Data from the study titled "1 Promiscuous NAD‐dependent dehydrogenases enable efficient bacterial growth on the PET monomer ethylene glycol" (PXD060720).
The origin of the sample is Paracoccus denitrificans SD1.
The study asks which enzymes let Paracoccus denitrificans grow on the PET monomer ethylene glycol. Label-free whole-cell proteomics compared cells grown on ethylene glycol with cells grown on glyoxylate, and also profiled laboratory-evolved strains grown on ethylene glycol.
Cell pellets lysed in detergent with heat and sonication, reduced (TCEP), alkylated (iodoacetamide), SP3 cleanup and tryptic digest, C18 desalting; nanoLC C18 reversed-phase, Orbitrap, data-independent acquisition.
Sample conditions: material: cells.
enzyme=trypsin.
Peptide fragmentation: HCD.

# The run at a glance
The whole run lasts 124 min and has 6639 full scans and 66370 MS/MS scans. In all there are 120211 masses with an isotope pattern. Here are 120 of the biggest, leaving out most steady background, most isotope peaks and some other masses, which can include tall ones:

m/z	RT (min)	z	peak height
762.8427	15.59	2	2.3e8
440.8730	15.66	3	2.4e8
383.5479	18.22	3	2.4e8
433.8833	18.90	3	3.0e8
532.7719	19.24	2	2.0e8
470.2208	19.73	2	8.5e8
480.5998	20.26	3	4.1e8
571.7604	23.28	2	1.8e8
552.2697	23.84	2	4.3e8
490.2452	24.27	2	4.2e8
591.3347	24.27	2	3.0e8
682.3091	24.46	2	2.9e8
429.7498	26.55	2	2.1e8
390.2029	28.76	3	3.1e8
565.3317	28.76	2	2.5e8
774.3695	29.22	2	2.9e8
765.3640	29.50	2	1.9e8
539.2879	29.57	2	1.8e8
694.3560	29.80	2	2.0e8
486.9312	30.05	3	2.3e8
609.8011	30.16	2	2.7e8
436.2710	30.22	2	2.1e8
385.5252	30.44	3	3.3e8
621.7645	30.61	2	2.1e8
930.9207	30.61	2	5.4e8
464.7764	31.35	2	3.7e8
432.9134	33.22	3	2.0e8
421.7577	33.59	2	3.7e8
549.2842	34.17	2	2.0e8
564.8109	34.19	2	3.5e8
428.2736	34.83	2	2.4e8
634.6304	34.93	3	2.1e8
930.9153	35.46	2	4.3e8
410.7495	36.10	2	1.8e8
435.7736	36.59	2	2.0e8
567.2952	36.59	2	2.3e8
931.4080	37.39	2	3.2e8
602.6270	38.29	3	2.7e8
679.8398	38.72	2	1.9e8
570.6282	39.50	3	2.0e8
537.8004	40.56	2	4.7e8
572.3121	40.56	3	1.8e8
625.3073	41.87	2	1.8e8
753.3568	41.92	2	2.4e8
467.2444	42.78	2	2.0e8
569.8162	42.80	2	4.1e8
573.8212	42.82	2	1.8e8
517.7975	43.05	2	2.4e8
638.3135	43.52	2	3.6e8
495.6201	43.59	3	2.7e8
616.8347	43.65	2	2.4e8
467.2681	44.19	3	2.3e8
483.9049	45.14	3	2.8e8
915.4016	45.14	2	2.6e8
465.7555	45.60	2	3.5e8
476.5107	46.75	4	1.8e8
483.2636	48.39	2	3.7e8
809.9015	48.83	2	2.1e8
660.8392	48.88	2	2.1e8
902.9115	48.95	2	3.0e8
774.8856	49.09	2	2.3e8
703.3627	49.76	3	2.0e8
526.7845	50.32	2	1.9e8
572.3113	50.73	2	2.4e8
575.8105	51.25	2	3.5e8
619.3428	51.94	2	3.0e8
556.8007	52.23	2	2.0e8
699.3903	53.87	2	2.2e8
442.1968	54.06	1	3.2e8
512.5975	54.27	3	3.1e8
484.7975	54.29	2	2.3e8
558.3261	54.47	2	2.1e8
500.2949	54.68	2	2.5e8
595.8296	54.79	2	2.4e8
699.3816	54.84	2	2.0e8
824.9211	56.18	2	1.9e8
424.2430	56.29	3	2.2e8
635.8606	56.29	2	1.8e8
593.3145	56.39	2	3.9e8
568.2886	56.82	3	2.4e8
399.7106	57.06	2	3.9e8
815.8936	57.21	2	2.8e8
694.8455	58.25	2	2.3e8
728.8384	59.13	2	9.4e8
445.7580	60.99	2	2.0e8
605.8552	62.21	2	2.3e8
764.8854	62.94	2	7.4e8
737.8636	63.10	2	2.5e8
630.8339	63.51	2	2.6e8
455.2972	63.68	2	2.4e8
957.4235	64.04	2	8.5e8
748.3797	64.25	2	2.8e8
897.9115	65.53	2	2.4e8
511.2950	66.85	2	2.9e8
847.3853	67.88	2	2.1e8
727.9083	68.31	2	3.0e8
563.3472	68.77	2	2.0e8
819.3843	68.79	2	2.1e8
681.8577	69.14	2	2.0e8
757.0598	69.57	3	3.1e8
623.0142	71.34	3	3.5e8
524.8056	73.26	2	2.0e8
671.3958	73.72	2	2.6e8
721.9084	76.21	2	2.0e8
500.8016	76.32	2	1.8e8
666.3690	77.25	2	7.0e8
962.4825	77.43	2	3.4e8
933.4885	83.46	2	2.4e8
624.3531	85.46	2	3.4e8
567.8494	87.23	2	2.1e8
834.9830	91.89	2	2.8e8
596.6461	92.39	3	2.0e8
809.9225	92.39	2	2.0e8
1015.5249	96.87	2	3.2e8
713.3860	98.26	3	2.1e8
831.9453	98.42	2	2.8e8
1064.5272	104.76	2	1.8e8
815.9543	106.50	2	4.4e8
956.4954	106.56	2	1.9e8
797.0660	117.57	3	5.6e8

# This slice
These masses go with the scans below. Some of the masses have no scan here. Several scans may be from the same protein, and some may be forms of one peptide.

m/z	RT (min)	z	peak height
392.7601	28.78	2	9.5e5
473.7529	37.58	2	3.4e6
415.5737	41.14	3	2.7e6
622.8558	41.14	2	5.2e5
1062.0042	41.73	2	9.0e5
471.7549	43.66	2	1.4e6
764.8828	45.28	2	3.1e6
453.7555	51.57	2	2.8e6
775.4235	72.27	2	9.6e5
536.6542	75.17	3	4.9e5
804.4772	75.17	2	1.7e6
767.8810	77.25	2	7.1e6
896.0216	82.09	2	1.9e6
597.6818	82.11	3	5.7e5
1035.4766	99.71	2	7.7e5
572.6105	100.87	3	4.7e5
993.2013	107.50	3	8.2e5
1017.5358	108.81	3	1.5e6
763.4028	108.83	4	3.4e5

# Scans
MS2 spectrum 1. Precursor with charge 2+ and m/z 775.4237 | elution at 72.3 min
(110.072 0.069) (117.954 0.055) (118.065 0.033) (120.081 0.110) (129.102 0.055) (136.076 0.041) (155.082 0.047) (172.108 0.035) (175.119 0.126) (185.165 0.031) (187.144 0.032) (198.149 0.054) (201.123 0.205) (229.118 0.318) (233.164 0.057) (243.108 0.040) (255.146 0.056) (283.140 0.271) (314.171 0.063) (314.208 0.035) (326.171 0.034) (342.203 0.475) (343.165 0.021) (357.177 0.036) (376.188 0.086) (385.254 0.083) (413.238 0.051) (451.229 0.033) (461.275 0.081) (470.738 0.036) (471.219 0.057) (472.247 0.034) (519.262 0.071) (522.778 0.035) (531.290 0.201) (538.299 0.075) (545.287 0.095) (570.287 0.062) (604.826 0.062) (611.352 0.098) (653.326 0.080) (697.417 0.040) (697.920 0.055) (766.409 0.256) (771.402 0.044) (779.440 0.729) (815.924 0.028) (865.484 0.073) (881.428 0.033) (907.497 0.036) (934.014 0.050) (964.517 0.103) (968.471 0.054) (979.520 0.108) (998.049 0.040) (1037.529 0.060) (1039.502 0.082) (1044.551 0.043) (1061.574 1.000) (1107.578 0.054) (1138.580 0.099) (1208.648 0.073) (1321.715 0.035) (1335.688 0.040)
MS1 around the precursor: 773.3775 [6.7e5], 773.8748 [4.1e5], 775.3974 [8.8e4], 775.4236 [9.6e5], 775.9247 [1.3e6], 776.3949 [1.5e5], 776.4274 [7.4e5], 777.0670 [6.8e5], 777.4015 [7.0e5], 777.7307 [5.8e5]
Peak annotations: 175.12 y1+; 385.25 y3+; 611.35 y5+; 779.44 y7+; 907.50 y8+; 964.52 y9+; 1061.57 y10+; 531.29 y10++; 1208.65 y11+; 604.83 y11++; 1321.72 y12+; 229.12 b2+; 342.20 b3+; 771.40 b7+; 1044.55 y10-NH3+; 522.78 y10-NH3++; 201.12 a2+; 314.21 a3+; 766.41 precursor-H2O++; 155.08 int. PG; 283.14 int. PGQ; 376.19 int. DLF; 451.23 int. PGQPA; 120.08 immonium F
Plausible peptides:
#1 IDLFPGQPAPEPIR | 0.99

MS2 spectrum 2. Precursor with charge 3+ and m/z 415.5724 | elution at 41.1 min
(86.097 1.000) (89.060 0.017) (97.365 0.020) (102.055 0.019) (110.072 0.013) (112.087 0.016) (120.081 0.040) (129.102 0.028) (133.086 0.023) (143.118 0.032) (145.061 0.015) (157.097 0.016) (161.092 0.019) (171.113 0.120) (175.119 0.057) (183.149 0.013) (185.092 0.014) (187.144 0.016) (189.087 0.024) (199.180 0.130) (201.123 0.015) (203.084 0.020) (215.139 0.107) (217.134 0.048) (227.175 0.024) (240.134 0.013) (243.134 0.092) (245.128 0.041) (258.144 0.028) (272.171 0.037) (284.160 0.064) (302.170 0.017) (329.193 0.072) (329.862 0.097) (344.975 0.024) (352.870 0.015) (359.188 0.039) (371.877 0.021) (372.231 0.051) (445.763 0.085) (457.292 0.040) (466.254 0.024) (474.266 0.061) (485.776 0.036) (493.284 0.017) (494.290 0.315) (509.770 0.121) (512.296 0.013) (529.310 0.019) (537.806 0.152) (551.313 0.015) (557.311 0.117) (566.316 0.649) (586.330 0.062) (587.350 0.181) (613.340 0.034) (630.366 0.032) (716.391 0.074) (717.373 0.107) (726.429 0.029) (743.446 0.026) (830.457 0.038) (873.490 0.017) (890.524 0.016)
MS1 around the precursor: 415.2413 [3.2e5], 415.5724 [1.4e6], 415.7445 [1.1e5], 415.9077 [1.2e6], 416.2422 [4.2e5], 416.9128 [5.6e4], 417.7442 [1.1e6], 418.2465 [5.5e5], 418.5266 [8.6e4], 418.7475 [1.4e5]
Peak annotations: 175.12 y1+; 272.17 y2+; 630.37 y5+; 743.45 y6+; 372.23 y6++; 890.52 y7+; 445.76 y7++; 494.29 y8++; 329.86 y8+++; 537.81 y9++; 566.32 y10++; 171.11 b2+; 258.14 b3+; 716.39 b7+; 512.30 y4-NH3+; 613.34 y5-NH3+; 726.43 y6-NH3+; 873.49 y7-NH3+; 485.78 y8-NH3++; 557.31 y10-H2O++; 240.13 b3-H2O+; 143.12 a2+; 145.06 int. GS; 157.10 int. SP-CO; 185.09 int. SP; 187.14 int. LT-CO; 215.14 int. LT; 217.13 int. PF-CO; 245.13 int. PF; 86.10 immonium L/I; 112.09 immonium R-NH3; 120.08 immonium F
Plausible peptides:
#1 IGSPFLTTRPR | 0.90

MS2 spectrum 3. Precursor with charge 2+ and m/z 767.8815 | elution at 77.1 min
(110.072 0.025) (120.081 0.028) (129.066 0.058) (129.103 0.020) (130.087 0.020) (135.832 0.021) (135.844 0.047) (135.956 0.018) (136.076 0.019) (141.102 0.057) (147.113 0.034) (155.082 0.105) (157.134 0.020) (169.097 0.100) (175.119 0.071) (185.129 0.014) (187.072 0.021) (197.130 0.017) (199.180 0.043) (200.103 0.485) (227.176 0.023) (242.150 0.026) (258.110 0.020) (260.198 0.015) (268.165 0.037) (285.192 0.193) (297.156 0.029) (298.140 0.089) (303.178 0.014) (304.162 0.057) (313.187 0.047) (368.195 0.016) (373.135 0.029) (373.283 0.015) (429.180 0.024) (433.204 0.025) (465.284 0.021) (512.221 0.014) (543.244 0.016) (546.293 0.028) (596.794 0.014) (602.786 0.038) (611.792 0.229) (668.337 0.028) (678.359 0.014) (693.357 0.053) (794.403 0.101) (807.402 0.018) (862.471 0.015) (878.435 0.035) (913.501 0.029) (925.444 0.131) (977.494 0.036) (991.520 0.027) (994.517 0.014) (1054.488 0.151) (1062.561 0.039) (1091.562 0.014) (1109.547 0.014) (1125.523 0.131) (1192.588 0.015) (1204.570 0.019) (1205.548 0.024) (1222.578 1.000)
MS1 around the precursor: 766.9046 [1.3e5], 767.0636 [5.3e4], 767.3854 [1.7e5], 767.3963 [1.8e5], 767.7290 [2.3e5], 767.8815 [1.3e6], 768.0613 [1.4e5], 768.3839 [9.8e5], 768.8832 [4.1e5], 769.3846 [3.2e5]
Peak annotations: 175.12 y1+; 304.16 y2+; 433.20 y3+; 546.29 y4+; 693.36 y5+; 794.40 y6+; 925.44 y7+; 1054.49 y8+; 1125.52 y9+; 1222.58 y10+; 611.79 y10++; 668.34 y11++; 129.07 b2+; 200.10 b3+; 313.19 b4+; 1204.57 y10-H2O+; 1205.55 y10-NH3+; 602.79 y10-H2O++; 285.19 a4+; 141.10 int. PA-CO; 157.13 int. AL-CO; 169.10 int. PA; 185.13 int. AL; 242.15 int. GAL; 298.14 int. PAE; 429.18 int. PAEM; 120.08 immonium F
Plausible peptides:
#1 AGALPAEMTFLEER | 0.99

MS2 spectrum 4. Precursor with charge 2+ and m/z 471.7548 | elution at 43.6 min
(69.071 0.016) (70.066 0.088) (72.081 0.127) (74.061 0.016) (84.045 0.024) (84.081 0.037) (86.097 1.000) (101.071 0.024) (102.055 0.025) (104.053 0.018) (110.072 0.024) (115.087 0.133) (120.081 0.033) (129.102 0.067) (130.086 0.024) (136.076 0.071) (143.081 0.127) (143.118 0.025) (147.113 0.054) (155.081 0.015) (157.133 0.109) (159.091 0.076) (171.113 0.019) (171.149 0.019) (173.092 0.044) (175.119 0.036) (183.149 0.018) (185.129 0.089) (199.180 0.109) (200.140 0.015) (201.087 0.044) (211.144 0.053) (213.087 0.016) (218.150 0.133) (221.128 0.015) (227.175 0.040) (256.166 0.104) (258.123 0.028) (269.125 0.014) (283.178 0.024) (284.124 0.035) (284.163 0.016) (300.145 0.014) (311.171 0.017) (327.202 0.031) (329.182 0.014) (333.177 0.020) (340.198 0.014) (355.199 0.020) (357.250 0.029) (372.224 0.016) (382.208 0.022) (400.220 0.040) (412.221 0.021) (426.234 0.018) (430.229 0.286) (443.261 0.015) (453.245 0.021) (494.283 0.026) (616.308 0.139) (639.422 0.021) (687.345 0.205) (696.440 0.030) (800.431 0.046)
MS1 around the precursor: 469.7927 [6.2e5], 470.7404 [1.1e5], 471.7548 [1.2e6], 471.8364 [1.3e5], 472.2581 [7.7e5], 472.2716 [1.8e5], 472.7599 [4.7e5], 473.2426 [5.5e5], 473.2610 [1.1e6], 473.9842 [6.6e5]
Peak annotations: 147.11 y1+; 218.15 y2+; 333.18 y3+; 430.23 y4+; 616.31 y5+; 687.35 y6+; 800.43 y7+; 143.08 b2+; 256.17 b3+; 327.20 b4+; 129.10 y1-H2O+; 130.09 y1-NH3+; 200.14 y2-H2O+; 412.22 y4-H2O+; 300.15 y5-NH3++; 115.09 a2+; 157.13 int. AI-CO; 185.13 int. AI; 213.09 int. PD; 258.12 int. AW; 284.12 int. PDA; 70.07 immonium P; 84.08 immonium K-NH3; 86.10 immonium L/I; 159.09 immonium W
Plausible peptides:
#1 AAIAWPDAK | 0.99

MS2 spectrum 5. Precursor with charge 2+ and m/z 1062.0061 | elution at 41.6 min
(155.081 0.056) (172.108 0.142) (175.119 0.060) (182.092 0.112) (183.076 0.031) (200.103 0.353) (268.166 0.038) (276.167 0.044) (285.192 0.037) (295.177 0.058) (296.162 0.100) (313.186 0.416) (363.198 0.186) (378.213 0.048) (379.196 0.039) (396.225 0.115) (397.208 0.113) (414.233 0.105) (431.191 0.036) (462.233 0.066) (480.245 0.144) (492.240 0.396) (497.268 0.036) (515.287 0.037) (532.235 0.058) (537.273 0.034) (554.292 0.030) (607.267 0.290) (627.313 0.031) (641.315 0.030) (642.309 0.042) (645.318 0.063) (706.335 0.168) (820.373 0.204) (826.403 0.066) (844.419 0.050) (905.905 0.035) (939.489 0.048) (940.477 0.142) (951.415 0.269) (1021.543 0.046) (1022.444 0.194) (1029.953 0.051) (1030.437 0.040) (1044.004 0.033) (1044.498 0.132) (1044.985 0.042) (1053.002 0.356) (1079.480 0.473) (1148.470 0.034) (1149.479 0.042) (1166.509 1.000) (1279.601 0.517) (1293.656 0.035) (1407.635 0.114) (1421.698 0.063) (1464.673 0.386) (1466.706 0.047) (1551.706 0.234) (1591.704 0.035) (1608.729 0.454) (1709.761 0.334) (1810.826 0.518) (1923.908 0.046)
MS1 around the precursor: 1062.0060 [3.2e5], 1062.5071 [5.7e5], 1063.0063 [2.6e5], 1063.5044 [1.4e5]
Peak annotations: 175.12 y1+; 276.17 y2+; 363.20 y3+; 492.24 y4+; 607.27 y5+; 706.34 y6+; 820.37 y7+; 951.42 y8+; 1022.44 y9+; 1079.48 y10+; 1166.51 y11+; 1279.60 y12+; 1407.64 y13+; 1464.67 y14+; 1551.71 y15+; 1608.73 y16+; 1709.76 y17+; 1810.83 y18+; 905.91 y18++; 1923.91 y19+; 200.10 b2+; 313.19 b3+; 414.23 b4+; 515.29 b5+; 844.42 b9+; 1149.48 y11-NH3+; 1591.70 y16-NH3+; 182.09 b2-H2O+; 183.08 b2-NH3+; 295.18 b3-H2O+; 296.16 b3-NH3+; 396.23 b4-H2O+; 397.21 b4-NH3+; 497.27 b5-H2O+; 554.29 b6-H2O+; 641.32 b7-H2O+; 642.31 b7-NH3+; 826.40 b9-H2O+; 939.49 b10-H2O+; 940.48 b10-NH3+; 172.11 a2+; 285.19 a3+; 1053.00 precursor-H2O++
Plausible peptides:
#1 QAITTGSGQISGAMNVDESTR | 0.99

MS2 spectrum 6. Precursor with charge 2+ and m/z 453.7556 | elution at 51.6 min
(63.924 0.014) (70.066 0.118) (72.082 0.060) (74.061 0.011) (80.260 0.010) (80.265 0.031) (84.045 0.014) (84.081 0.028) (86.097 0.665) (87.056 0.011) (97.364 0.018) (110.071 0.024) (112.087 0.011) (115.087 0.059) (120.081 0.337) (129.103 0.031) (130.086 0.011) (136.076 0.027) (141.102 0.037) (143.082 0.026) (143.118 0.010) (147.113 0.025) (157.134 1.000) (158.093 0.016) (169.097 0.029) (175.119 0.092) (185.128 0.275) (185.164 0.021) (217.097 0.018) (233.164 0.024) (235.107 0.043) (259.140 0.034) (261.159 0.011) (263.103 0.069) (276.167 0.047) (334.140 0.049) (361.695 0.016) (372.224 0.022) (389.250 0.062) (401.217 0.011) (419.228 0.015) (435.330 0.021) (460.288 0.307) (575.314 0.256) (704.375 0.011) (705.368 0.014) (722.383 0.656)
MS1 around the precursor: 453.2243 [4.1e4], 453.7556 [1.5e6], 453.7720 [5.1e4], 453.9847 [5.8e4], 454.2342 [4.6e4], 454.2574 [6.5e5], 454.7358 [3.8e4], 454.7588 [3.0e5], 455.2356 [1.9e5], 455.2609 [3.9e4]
Peak annotations: 175.12 y1+; 276.17 y2+; 389.25 y3+; 460.29 y4+; 575.31 y5+; 722.38 y6+; 361.70 y6++; 185.13 b2+; 158.09 y1-NH3+; 259.14 y2-NH3+; 372.22 y3-NH3+; 704.38 y6-H2O+; 157.13 a2+; 233.16 int. IF-CO; 235.11 int. FD-CO; 261.16 int. IF; 263.10 int. FD; 334.14 int. FDA; 74.06 immonium T; 86.10 immonium L/I; 112.09 immonium R-NH3; 120.08 immonium F
Plausible peptides:
#1 AIFDAITR | 0.99

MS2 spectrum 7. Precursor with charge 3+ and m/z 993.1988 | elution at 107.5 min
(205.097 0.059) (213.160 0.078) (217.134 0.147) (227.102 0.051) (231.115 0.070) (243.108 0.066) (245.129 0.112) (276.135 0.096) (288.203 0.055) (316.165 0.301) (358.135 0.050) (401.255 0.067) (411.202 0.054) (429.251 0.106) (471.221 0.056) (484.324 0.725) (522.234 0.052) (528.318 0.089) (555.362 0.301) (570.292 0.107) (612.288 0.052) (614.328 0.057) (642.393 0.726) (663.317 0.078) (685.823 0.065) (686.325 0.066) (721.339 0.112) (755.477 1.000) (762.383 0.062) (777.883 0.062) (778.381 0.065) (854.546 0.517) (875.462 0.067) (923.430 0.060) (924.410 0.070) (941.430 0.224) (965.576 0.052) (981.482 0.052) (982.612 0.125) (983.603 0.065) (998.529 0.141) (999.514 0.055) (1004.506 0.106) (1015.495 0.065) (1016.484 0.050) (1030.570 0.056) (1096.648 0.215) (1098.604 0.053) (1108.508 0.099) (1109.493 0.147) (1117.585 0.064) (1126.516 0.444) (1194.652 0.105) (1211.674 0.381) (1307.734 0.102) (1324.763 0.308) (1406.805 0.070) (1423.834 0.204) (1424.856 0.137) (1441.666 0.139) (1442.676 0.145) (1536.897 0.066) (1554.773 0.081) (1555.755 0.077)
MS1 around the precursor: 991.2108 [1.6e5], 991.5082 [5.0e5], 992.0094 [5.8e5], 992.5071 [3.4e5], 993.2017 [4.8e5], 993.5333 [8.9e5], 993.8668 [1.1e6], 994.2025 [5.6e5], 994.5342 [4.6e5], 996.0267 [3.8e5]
Peak annotations: 288.20 y2+; 484.32 y4+; 555.36 y5+; 642.39 y6+; 755.48 y7+; 854.55 y8+; 982.61 y9+; 1096.65 y10+; 1211.67 y11+; 1324.76 y12+; 1423.83 y13+; 205.10 b2+; 276.14 b3+; 941.43 b9+; 1126.52 b11+; 1441.67 b14+; 1554.77 b15+; 965.58 y9-NH3+; 1194.65 y11-NH3+; 1307.73 y12-NH3+; 1406.81 y13-NH3+; 522.23 b5-H2O+; 923.43 b9-H2O+; 924.41 b9-NH3+; 1108.51 b11-H2O+; 1109.49 b11-NH3+; 213.16 int. IV; 217.13 int. PF-CO; 243.11 int. NQ; 245.13 int. PF; 316.17 int. PFA; 358.14 int. DNQ; 429.25 int. PFAI; 471.22 int. LDNQ; 528.32 int. PFAIV; 1442.68 b14+ 13C
Plausible peptides:
#1 FGAYTSSNIGQPFAIVLDNQVISAPVIR | 0.99

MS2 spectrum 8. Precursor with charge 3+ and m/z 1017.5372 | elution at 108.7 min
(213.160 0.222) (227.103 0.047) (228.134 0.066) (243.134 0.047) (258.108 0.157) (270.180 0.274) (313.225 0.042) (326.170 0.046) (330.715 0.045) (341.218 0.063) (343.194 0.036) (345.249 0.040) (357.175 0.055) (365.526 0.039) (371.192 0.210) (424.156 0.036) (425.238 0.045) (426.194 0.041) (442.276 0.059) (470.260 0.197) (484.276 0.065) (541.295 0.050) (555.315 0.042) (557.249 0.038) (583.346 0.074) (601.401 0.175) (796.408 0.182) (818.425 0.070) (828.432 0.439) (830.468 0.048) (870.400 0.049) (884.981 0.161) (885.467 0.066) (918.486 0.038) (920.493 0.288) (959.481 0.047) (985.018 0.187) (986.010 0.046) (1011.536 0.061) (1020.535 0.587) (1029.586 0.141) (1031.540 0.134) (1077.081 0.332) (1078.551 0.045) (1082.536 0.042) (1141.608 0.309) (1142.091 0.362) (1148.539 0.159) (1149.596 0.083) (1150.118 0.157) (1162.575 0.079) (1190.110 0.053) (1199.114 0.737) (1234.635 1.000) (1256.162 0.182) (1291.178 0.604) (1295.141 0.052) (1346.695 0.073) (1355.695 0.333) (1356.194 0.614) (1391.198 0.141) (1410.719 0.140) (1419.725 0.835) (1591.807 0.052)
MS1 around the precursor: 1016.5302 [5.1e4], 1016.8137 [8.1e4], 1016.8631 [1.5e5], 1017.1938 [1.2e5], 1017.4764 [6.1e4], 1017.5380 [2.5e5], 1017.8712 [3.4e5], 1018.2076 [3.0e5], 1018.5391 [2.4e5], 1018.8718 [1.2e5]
Peak annotations: 601.40 y5+; 1029.59 y9+; 828.43 y14++; 884.98 y15++; 920.49 y16++; 985.02 y17++; 1020.54 y18++; 1077.08 y19++; 1141.61 y20++; 1199.11 y21++; 1234.64 y22++; 1291.18 y23++; 1355.70 y24++; 1391.20 y25++; 1419.73 y26++; 213.16 b2+; 270.18 b3+; 341.22 b4+; 470.26 b5+; 583.35 b6+; 1011.54 b10+; 1190.11 y21-H2O++; 1346.70 y24-H2O++; 1410.72 y26-H2O++; 313.23 a4+; 227.10 int. PE; 228.13 int. VGA; 243.13 int. EL; 258.11 int. GAE; 357.18 int. VGAE; 371.19 int. GAEL; 1356.19 y24++ 13C
Plausible peptides:
#1 LVGAELADELAEALPEREDLAEDVTLLR | 0.99

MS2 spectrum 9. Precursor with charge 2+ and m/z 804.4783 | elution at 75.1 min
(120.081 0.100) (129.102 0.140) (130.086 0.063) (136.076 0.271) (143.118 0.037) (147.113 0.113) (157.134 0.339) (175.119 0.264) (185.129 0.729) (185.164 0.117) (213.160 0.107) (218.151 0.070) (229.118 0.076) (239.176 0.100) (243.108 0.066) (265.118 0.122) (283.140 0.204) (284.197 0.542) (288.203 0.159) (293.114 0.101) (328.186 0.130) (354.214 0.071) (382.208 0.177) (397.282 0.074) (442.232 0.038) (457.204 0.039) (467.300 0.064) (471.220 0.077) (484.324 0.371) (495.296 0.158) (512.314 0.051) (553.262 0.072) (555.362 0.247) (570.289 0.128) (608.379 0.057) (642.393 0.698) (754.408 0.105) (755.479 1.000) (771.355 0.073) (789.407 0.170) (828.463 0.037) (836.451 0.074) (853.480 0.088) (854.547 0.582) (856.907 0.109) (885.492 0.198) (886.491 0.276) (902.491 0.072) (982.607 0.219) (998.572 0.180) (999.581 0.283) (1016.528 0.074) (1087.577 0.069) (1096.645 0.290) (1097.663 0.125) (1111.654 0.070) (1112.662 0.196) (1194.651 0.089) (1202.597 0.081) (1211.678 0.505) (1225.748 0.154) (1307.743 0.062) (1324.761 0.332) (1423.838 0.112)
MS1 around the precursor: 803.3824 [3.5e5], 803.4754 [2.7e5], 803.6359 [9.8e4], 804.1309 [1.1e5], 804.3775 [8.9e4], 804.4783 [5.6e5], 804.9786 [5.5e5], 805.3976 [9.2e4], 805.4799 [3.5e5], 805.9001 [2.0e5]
Relative to scan 7, this peptide measures about 1369.63 Da lighter. The peaks in common include that scan's y6+, y7+, y8+, y9+, y10+, y11+, y12+ and y13+.
Peak annotations: 175.12 y1+; 288.20 y2+; 484.32 y4+; 555.36 y5+; 642.39 y6+; 755.48 y7+; 854.55 y8+; 982.61 y9+; 1096.65 y10+; 1211.68 y11+; 1324.76 y12+; 1423.84 y13+; 185.13 b2+; 284.20 b3+; 397.28 b4+; 754.41 b7+; 853.48 b8+; 467.30 y4-NH3+; 1194.65 y11-NH3+; 1307.74 y12-NH3+; 836.45 b8-NH3+; 157.13 a2+; 185.16 int. IV-CO; 213.16 int. IV; 229.12 int. LD; 243.11 int. NQ; 328.19 int. VLD; 442.23 int. VLDN; 457.20 int. DNQV; 471.22 int. LDNQ
Plausible peptides:
#1 AIVLDNQVISAPVIR | 0.99

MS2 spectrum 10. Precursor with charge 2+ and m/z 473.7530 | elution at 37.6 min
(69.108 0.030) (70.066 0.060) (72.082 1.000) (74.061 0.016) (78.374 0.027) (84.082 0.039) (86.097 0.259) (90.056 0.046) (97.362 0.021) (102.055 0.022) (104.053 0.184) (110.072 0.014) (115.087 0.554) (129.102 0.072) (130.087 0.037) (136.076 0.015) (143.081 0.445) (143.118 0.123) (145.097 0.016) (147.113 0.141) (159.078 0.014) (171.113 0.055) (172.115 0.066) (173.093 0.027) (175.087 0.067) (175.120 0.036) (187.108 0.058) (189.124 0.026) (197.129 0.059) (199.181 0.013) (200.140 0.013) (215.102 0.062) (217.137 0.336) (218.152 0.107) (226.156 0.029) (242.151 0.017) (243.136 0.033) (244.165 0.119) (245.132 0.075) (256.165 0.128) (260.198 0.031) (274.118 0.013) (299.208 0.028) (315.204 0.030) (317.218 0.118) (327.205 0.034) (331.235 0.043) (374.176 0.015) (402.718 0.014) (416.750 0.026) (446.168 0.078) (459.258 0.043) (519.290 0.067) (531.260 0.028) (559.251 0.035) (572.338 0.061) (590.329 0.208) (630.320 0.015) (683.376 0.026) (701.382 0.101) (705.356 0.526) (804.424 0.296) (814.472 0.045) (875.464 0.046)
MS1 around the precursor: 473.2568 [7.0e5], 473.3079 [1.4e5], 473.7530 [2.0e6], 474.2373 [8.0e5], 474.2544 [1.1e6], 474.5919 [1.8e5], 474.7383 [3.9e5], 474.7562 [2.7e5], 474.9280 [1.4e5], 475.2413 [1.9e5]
Peak annotations: 147.11 y1+; 804.42 y6+; 402.72 y6++; 875.46 y7+; 143.08 b2+; 256.17 b3+; 129.10 y1-H2O+; 130.09 y1-NH3+; 115.09 a2+; 84.08 immonium K-NH3; 86.10 immonium L/I
Plausible peptides:
#1 AALDDWKK | 0.25
#2 another sequence or form | 0.75
Likely interfering peptide: MLELGSAPK [z=2] - 244.17 y2+; 245.13 b2+; 315.20 y3+; 374.18 b3+; 459.26 y5+; 572.34 y6+; 701.38 y7+; 814.47 y8+

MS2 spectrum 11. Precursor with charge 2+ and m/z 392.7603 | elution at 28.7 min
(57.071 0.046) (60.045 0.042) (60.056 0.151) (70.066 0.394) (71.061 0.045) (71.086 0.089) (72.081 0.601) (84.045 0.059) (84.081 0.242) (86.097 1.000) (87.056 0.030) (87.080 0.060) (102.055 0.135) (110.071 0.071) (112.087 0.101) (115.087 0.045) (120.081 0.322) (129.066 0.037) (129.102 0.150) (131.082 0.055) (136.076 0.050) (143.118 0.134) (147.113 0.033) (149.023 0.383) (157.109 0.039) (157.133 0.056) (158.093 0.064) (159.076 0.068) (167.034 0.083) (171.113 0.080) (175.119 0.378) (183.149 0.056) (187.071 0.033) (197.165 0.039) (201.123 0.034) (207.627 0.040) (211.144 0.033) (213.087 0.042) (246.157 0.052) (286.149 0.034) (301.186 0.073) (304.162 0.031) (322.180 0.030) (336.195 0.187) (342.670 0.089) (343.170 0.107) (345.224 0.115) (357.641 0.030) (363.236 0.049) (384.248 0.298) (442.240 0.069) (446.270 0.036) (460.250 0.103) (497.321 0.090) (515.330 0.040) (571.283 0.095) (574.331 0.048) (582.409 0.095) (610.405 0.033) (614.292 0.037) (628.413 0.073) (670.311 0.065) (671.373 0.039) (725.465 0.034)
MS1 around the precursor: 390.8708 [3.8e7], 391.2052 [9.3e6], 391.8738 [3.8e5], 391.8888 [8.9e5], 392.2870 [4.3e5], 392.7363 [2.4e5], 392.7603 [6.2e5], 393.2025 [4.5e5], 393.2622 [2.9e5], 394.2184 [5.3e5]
Peak annotations: 175.12 y1+; 515.33 y5+; 628.41 y6+; 497.32 b5+; 610.41 b6+; 157.11 y1-H2O+; 158.09 y1-NH3+; 582.41 a6+; 384.25 precursor-NH3++; 72.08 immonium V; 86.10 immonium L/I; 112.09 immonium R-NH3
Plausible peptides:
#1 RLGVALR | 0.50
#2 RLLGGLR | 0.10
#3 another sequence or form | 0.40
Likely interfering peptide: ARDVEFDVAR [z=3] - 246.16 y2+; 343.17 b3+; 345.22 y3+; 442.24 b4+; 460.25 y4+; 571.28 b5+

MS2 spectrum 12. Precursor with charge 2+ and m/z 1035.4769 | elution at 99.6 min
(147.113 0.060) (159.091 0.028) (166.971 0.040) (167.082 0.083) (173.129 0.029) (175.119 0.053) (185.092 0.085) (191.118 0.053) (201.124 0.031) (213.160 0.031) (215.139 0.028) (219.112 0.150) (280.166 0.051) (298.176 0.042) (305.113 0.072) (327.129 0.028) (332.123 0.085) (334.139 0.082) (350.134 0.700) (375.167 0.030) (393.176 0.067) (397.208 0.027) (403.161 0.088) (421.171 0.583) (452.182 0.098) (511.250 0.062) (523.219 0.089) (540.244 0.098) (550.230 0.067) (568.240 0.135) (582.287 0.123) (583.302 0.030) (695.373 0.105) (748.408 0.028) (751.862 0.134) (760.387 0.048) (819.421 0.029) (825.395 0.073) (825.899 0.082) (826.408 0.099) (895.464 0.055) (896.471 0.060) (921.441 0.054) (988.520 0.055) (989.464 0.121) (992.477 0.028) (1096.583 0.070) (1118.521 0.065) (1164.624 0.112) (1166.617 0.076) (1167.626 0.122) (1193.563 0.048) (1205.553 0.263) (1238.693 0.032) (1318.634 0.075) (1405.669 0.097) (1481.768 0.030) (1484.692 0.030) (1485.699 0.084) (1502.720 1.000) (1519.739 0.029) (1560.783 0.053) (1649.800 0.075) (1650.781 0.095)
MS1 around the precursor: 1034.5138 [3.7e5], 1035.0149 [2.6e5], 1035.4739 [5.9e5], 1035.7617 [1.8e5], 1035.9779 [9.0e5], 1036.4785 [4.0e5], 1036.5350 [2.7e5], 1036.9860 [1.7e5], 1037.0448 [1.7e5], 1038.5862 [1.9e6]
Peak annotations: 147.11 y1+; 397.21 y3+; 511.25 y4+; 582.29 y5+; 695.37 y6+; 826.41 y7+; 989.46 y8+; 1118.52 y9+; 1205.55 y10+; 1318.63 y11+; 1405.67 y12+; 1502.72 y13+; 751.86 y13++; 1649.80 y14+; 825.40 y14++; 350.13 b3+; 421.17 b4+; 568.24 b5+; 1484.69 y13-H2O+; 1485.70 y13-NH3+; 332.12 b3-H2O+; 403.16 b4-H2O+; 550.23 b5-H2O+; 393.18 a4+; 540.24 a5+; 167.08 int. PS-H2O; 173.13 int. SI-CO; 185.09 int. PS; 191.12 int. FA-CO; 201.12 int. SI; 219.11 int. FA; 280.17 int. PSI-H2O; 298.18 int. PSI; 334.14 int. DFA; 825.90 y14++ 13C
Plausible peptides:
#1 SDFAFPSISEYMLANSYK | 0.99

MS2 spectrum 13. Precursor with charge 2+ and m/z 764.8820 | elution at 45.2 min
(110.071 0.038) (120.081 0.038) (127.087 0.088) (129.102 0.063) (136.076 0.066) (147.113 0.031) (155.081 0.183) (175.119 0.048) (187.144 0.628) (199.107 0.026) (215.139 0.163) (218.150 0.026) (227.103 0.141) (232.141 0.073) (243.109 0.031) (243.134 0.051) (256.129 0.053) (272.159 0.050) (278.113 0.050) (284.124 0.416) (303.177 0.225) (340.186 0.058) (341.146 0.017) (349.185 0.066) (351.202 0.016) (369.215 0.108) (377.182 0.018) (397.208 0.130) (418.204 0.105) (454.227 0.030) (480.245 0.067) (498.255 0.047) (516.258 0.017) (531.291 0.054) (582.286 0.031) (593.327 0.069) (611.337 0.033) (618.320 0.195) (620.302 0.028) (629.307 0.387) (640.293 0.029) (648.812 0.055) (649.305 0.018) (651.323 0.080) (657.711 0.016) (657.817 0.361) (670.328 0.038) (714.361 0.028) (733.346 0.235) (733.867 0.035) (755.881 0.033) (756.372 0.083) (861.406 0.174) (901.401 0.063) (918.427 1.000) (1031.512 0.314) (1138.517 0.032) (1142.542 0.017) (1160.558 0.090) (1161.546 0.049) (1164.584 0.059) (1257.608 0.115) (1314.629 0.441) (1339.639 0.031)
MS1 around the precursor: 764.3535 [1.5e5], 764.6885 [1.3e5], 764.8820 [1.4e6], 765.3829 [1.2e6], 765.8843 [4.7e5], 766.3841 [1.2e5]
Peak annotations: 175.12 y1+; 232.14 y2+; 303.18 y3+; 418.20 y4+; 531.29 y5+; 618.32 y6+; 733.35 y7+; 861.41 y8+; 918.43 y9+; 1031.51 y10+; 516.26 y10++; 1160.56 y11+; 1257.61 y12+; 629.31 y12++; 1314.63 y13+; 657.82 y13++; 714.36 y14++; 215.14 b2+; 272.16 b3+; 369.22 b4+; 498.26 b5+; 611.34 b6+; 901.40 y9-NH3+; 1142.54 y11-H2O+; 620.30 y12-H2O++; 648.81 y13-H2O++; 649.31 y13-NH3++; 351.20 b4-H2O+; 480.25 b5-H2O+; 593.33 b6-H2O+; 187.14 a2+; 755.88 precursor-H2O++; 756.37 precursor-NH3++; 127.09 int. GP-CO; 155.08 int. GP; 199.11 int. PE-CO; 227.10 int. PE; 243.13 int. EL; 284.12 int. GPE; 340.19 int. PEL; 397.21 int. IGPE; 640.29 int. PELGQD
Plausible peptides:
#1 TIGPELGQDSIDAGR | 0.99

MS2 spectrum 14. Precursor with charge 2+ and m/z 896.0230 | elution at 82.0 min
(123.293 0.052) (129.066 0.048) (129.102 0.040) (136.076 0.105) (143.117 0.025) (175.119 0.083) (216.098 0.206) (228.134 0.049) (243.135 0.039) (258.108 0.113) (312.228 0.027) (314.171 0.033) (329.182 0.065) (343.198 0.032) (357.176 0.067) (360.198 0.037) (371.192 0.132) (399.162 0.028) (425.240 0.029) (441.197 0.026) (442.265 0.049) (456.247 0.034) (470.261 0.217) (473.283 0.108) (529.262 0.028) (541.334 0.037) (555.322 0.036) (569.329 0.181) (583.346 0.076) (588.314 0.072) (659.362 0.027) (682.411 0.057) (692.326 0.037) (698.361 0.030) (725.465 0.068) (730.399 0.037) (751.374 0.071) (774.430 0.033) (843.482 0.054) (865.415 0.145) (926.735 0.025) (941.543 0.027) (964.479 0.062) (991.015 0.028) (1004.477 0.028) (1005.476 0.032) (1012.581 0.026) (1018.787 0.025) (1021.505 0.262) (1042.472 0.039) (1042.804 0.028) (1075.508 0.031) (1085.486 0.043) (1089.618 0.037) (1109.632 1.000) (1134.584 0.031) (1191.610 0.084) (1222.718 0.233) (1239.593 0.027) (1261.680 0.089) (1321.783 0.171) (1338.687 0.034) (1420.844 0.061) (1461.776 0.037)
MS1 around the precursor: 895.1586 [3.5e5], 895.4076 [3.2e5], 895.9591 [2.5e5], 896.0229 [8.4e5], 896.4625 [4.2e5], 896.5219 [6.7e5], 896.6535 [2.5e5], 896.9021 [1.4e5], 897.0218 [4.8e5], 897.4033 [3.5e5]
Peak annotations: 175.12 y1+; 725.47 y6+; 941.54 y8+; 1012.58 y9+; 1109.63 y10+; 555.32 y10++; 1222.72 y11+; 1321.78 y12+; 1420.84 y13+; 129.07 b2+; 258.11 b3+; 371.19 b4+; 470.26 b5+; 569.33 b6+; 682.41 b7+; 343.20 a4+; 442.27 a5+; 541.33 a6+; 228.13 int. VQ; 243.14 int. EI; 312.23 int. IVV; 314.17 int. AEI
Plausible peptides:
#1 GAEIVVLPASEPLIVQR | 0.99

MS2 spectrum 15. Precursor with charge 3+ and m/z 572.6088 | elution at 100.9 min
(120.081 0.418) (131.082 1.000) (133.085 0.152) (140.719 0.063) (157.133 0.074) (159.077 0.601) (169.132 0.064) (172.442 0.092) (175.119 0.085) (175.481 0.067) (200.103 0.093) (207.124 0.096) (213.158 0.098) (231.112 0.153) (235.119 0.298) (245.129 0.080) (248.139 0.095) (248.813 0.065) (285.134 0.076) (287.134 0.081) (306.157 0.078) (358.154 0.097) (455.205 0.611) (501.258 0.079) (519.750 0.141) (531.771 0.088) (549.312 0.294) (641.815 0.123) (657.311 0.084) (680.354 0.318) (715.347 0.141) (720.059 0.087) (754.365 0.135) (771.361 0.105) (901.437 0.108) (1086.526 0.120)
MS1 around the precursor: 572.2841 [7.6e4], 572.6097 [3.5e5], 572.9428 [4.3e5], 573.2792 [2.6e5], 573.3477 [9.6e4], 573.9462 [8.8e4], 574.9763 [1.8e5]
Peak annotations: 358.15 y3+; 455.21 y4+; 754.37 y6+; 901.44 y7+; 519.75 y8++; 641.82 y10++; 715.35 y11++; 159.08 b2+; 287.13 b3+; 131.08 a2+; 200.10 int. AQ; 207.12 int. PH-CO; 235.12 int. PH; 245.13 int. FP; 285.13 int. FH; 306.16 int. PHA; 120.08 immonium F
Plausible peptides:
#1 SAQFPFHFWLPHAM | 0.99

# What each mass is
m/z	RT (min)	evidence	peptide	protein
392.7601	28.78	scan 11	RLGVALR (only a guess)	-
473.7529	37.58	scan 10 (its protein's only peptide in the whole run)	AALDDWKK (only a guess)	DUF488 domain-containing protein (A0A533I0W3), if the peptide is right (rests on one peptide)
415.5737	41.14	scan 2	IGSPFLTTRPR	histidine kinase (A1B5R9)
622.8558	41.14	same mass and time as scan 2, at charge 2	IGSPFLTTRPR	histidine kinase (A1B5R9)
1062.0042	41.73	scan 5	QAITTGSGQISGAMNVDESTR	secD
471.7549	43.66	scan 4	AAIAWPDAK	Multisubunit potassium/proton antiporter, PhaB subunit / multisubunit potassium/proton antiporter, PhaA subunit (A1AZW5)
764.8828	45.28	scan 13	TIGPELGQDSIDAGR	secD
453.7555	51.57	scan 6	AIFDAITR	Multisubunit potassium/proton antiporter, PhaB subunit / multisubunit potassium/proton antiporter, PhaA subunit (A1AZW5)
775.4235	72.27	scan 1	IDLFPGQPAPEPIR	histidine kinase (A1B5R9)
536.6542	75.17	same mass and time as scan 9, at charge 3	AIVLDNQVISAPVIR	secD
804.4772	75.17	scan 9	AIVLDNQVISAPVIR	secD
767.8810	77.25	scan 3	AGALPAEMTFLEER	secD
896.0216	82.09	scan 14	GAEIVVLPASEPLIVQR	histidine kinase (A1B5R9)
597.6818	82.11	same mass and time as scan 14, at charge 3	GAEIVVLPASEPLIVQR	histidine kinase (A1B5R9)
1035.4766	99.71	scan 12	SDFAFPSISEYMLANSYK	Multisubunit potassium/proton antiporter, PhaB subunit / multisubunit potassium/proton antiporter, PhaA subunit (A1AZW5)
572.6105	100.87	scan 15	SAQFPFHFWLPHAM	Multisubunit potassium/proton antiporter, PhaB subunit / multisubunit potassium/proton antiporter, PhaA subunit (A1AZW5)
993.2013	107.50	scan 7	FGAYTSSNIGQPFAIVLDNQVISAPVIR	secD
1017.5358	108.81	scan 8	LVGAELADELAEALPEREDLAEDVTLLR	histidine kinase (A1B5R9)
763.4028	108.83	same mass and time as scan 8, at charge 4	LVGAELADELAEALPEREDLAEDVTLLR	histidine kinase (A1B5R9)

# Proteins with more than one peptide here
- Scans 1, 2, 8 and 14: 4 peptides of histidine kinase (Pden_2779, A1B5R9). These scans cover residues 25-38, 248-275, 318-334 and 387-397 of its 462 residues.
- Scans 3, 5, 7, 9 and 13: 5 peptides of Protein translocase subunit SecD (secD, A1B1X3). These scans cover residues 311-359 and 366-394 of its 554 residues.
- Scans 4, 6, 12 and 15: 4 peptides of Multisubunit potassium/proton antiporter, PhaB subunit / multisubunit potassium/proton antiporter, PhaA subunit (Pden_0697, A1AZW5). These scans cover residues 221-234, 529-545 and 707-724 of its 946 residues.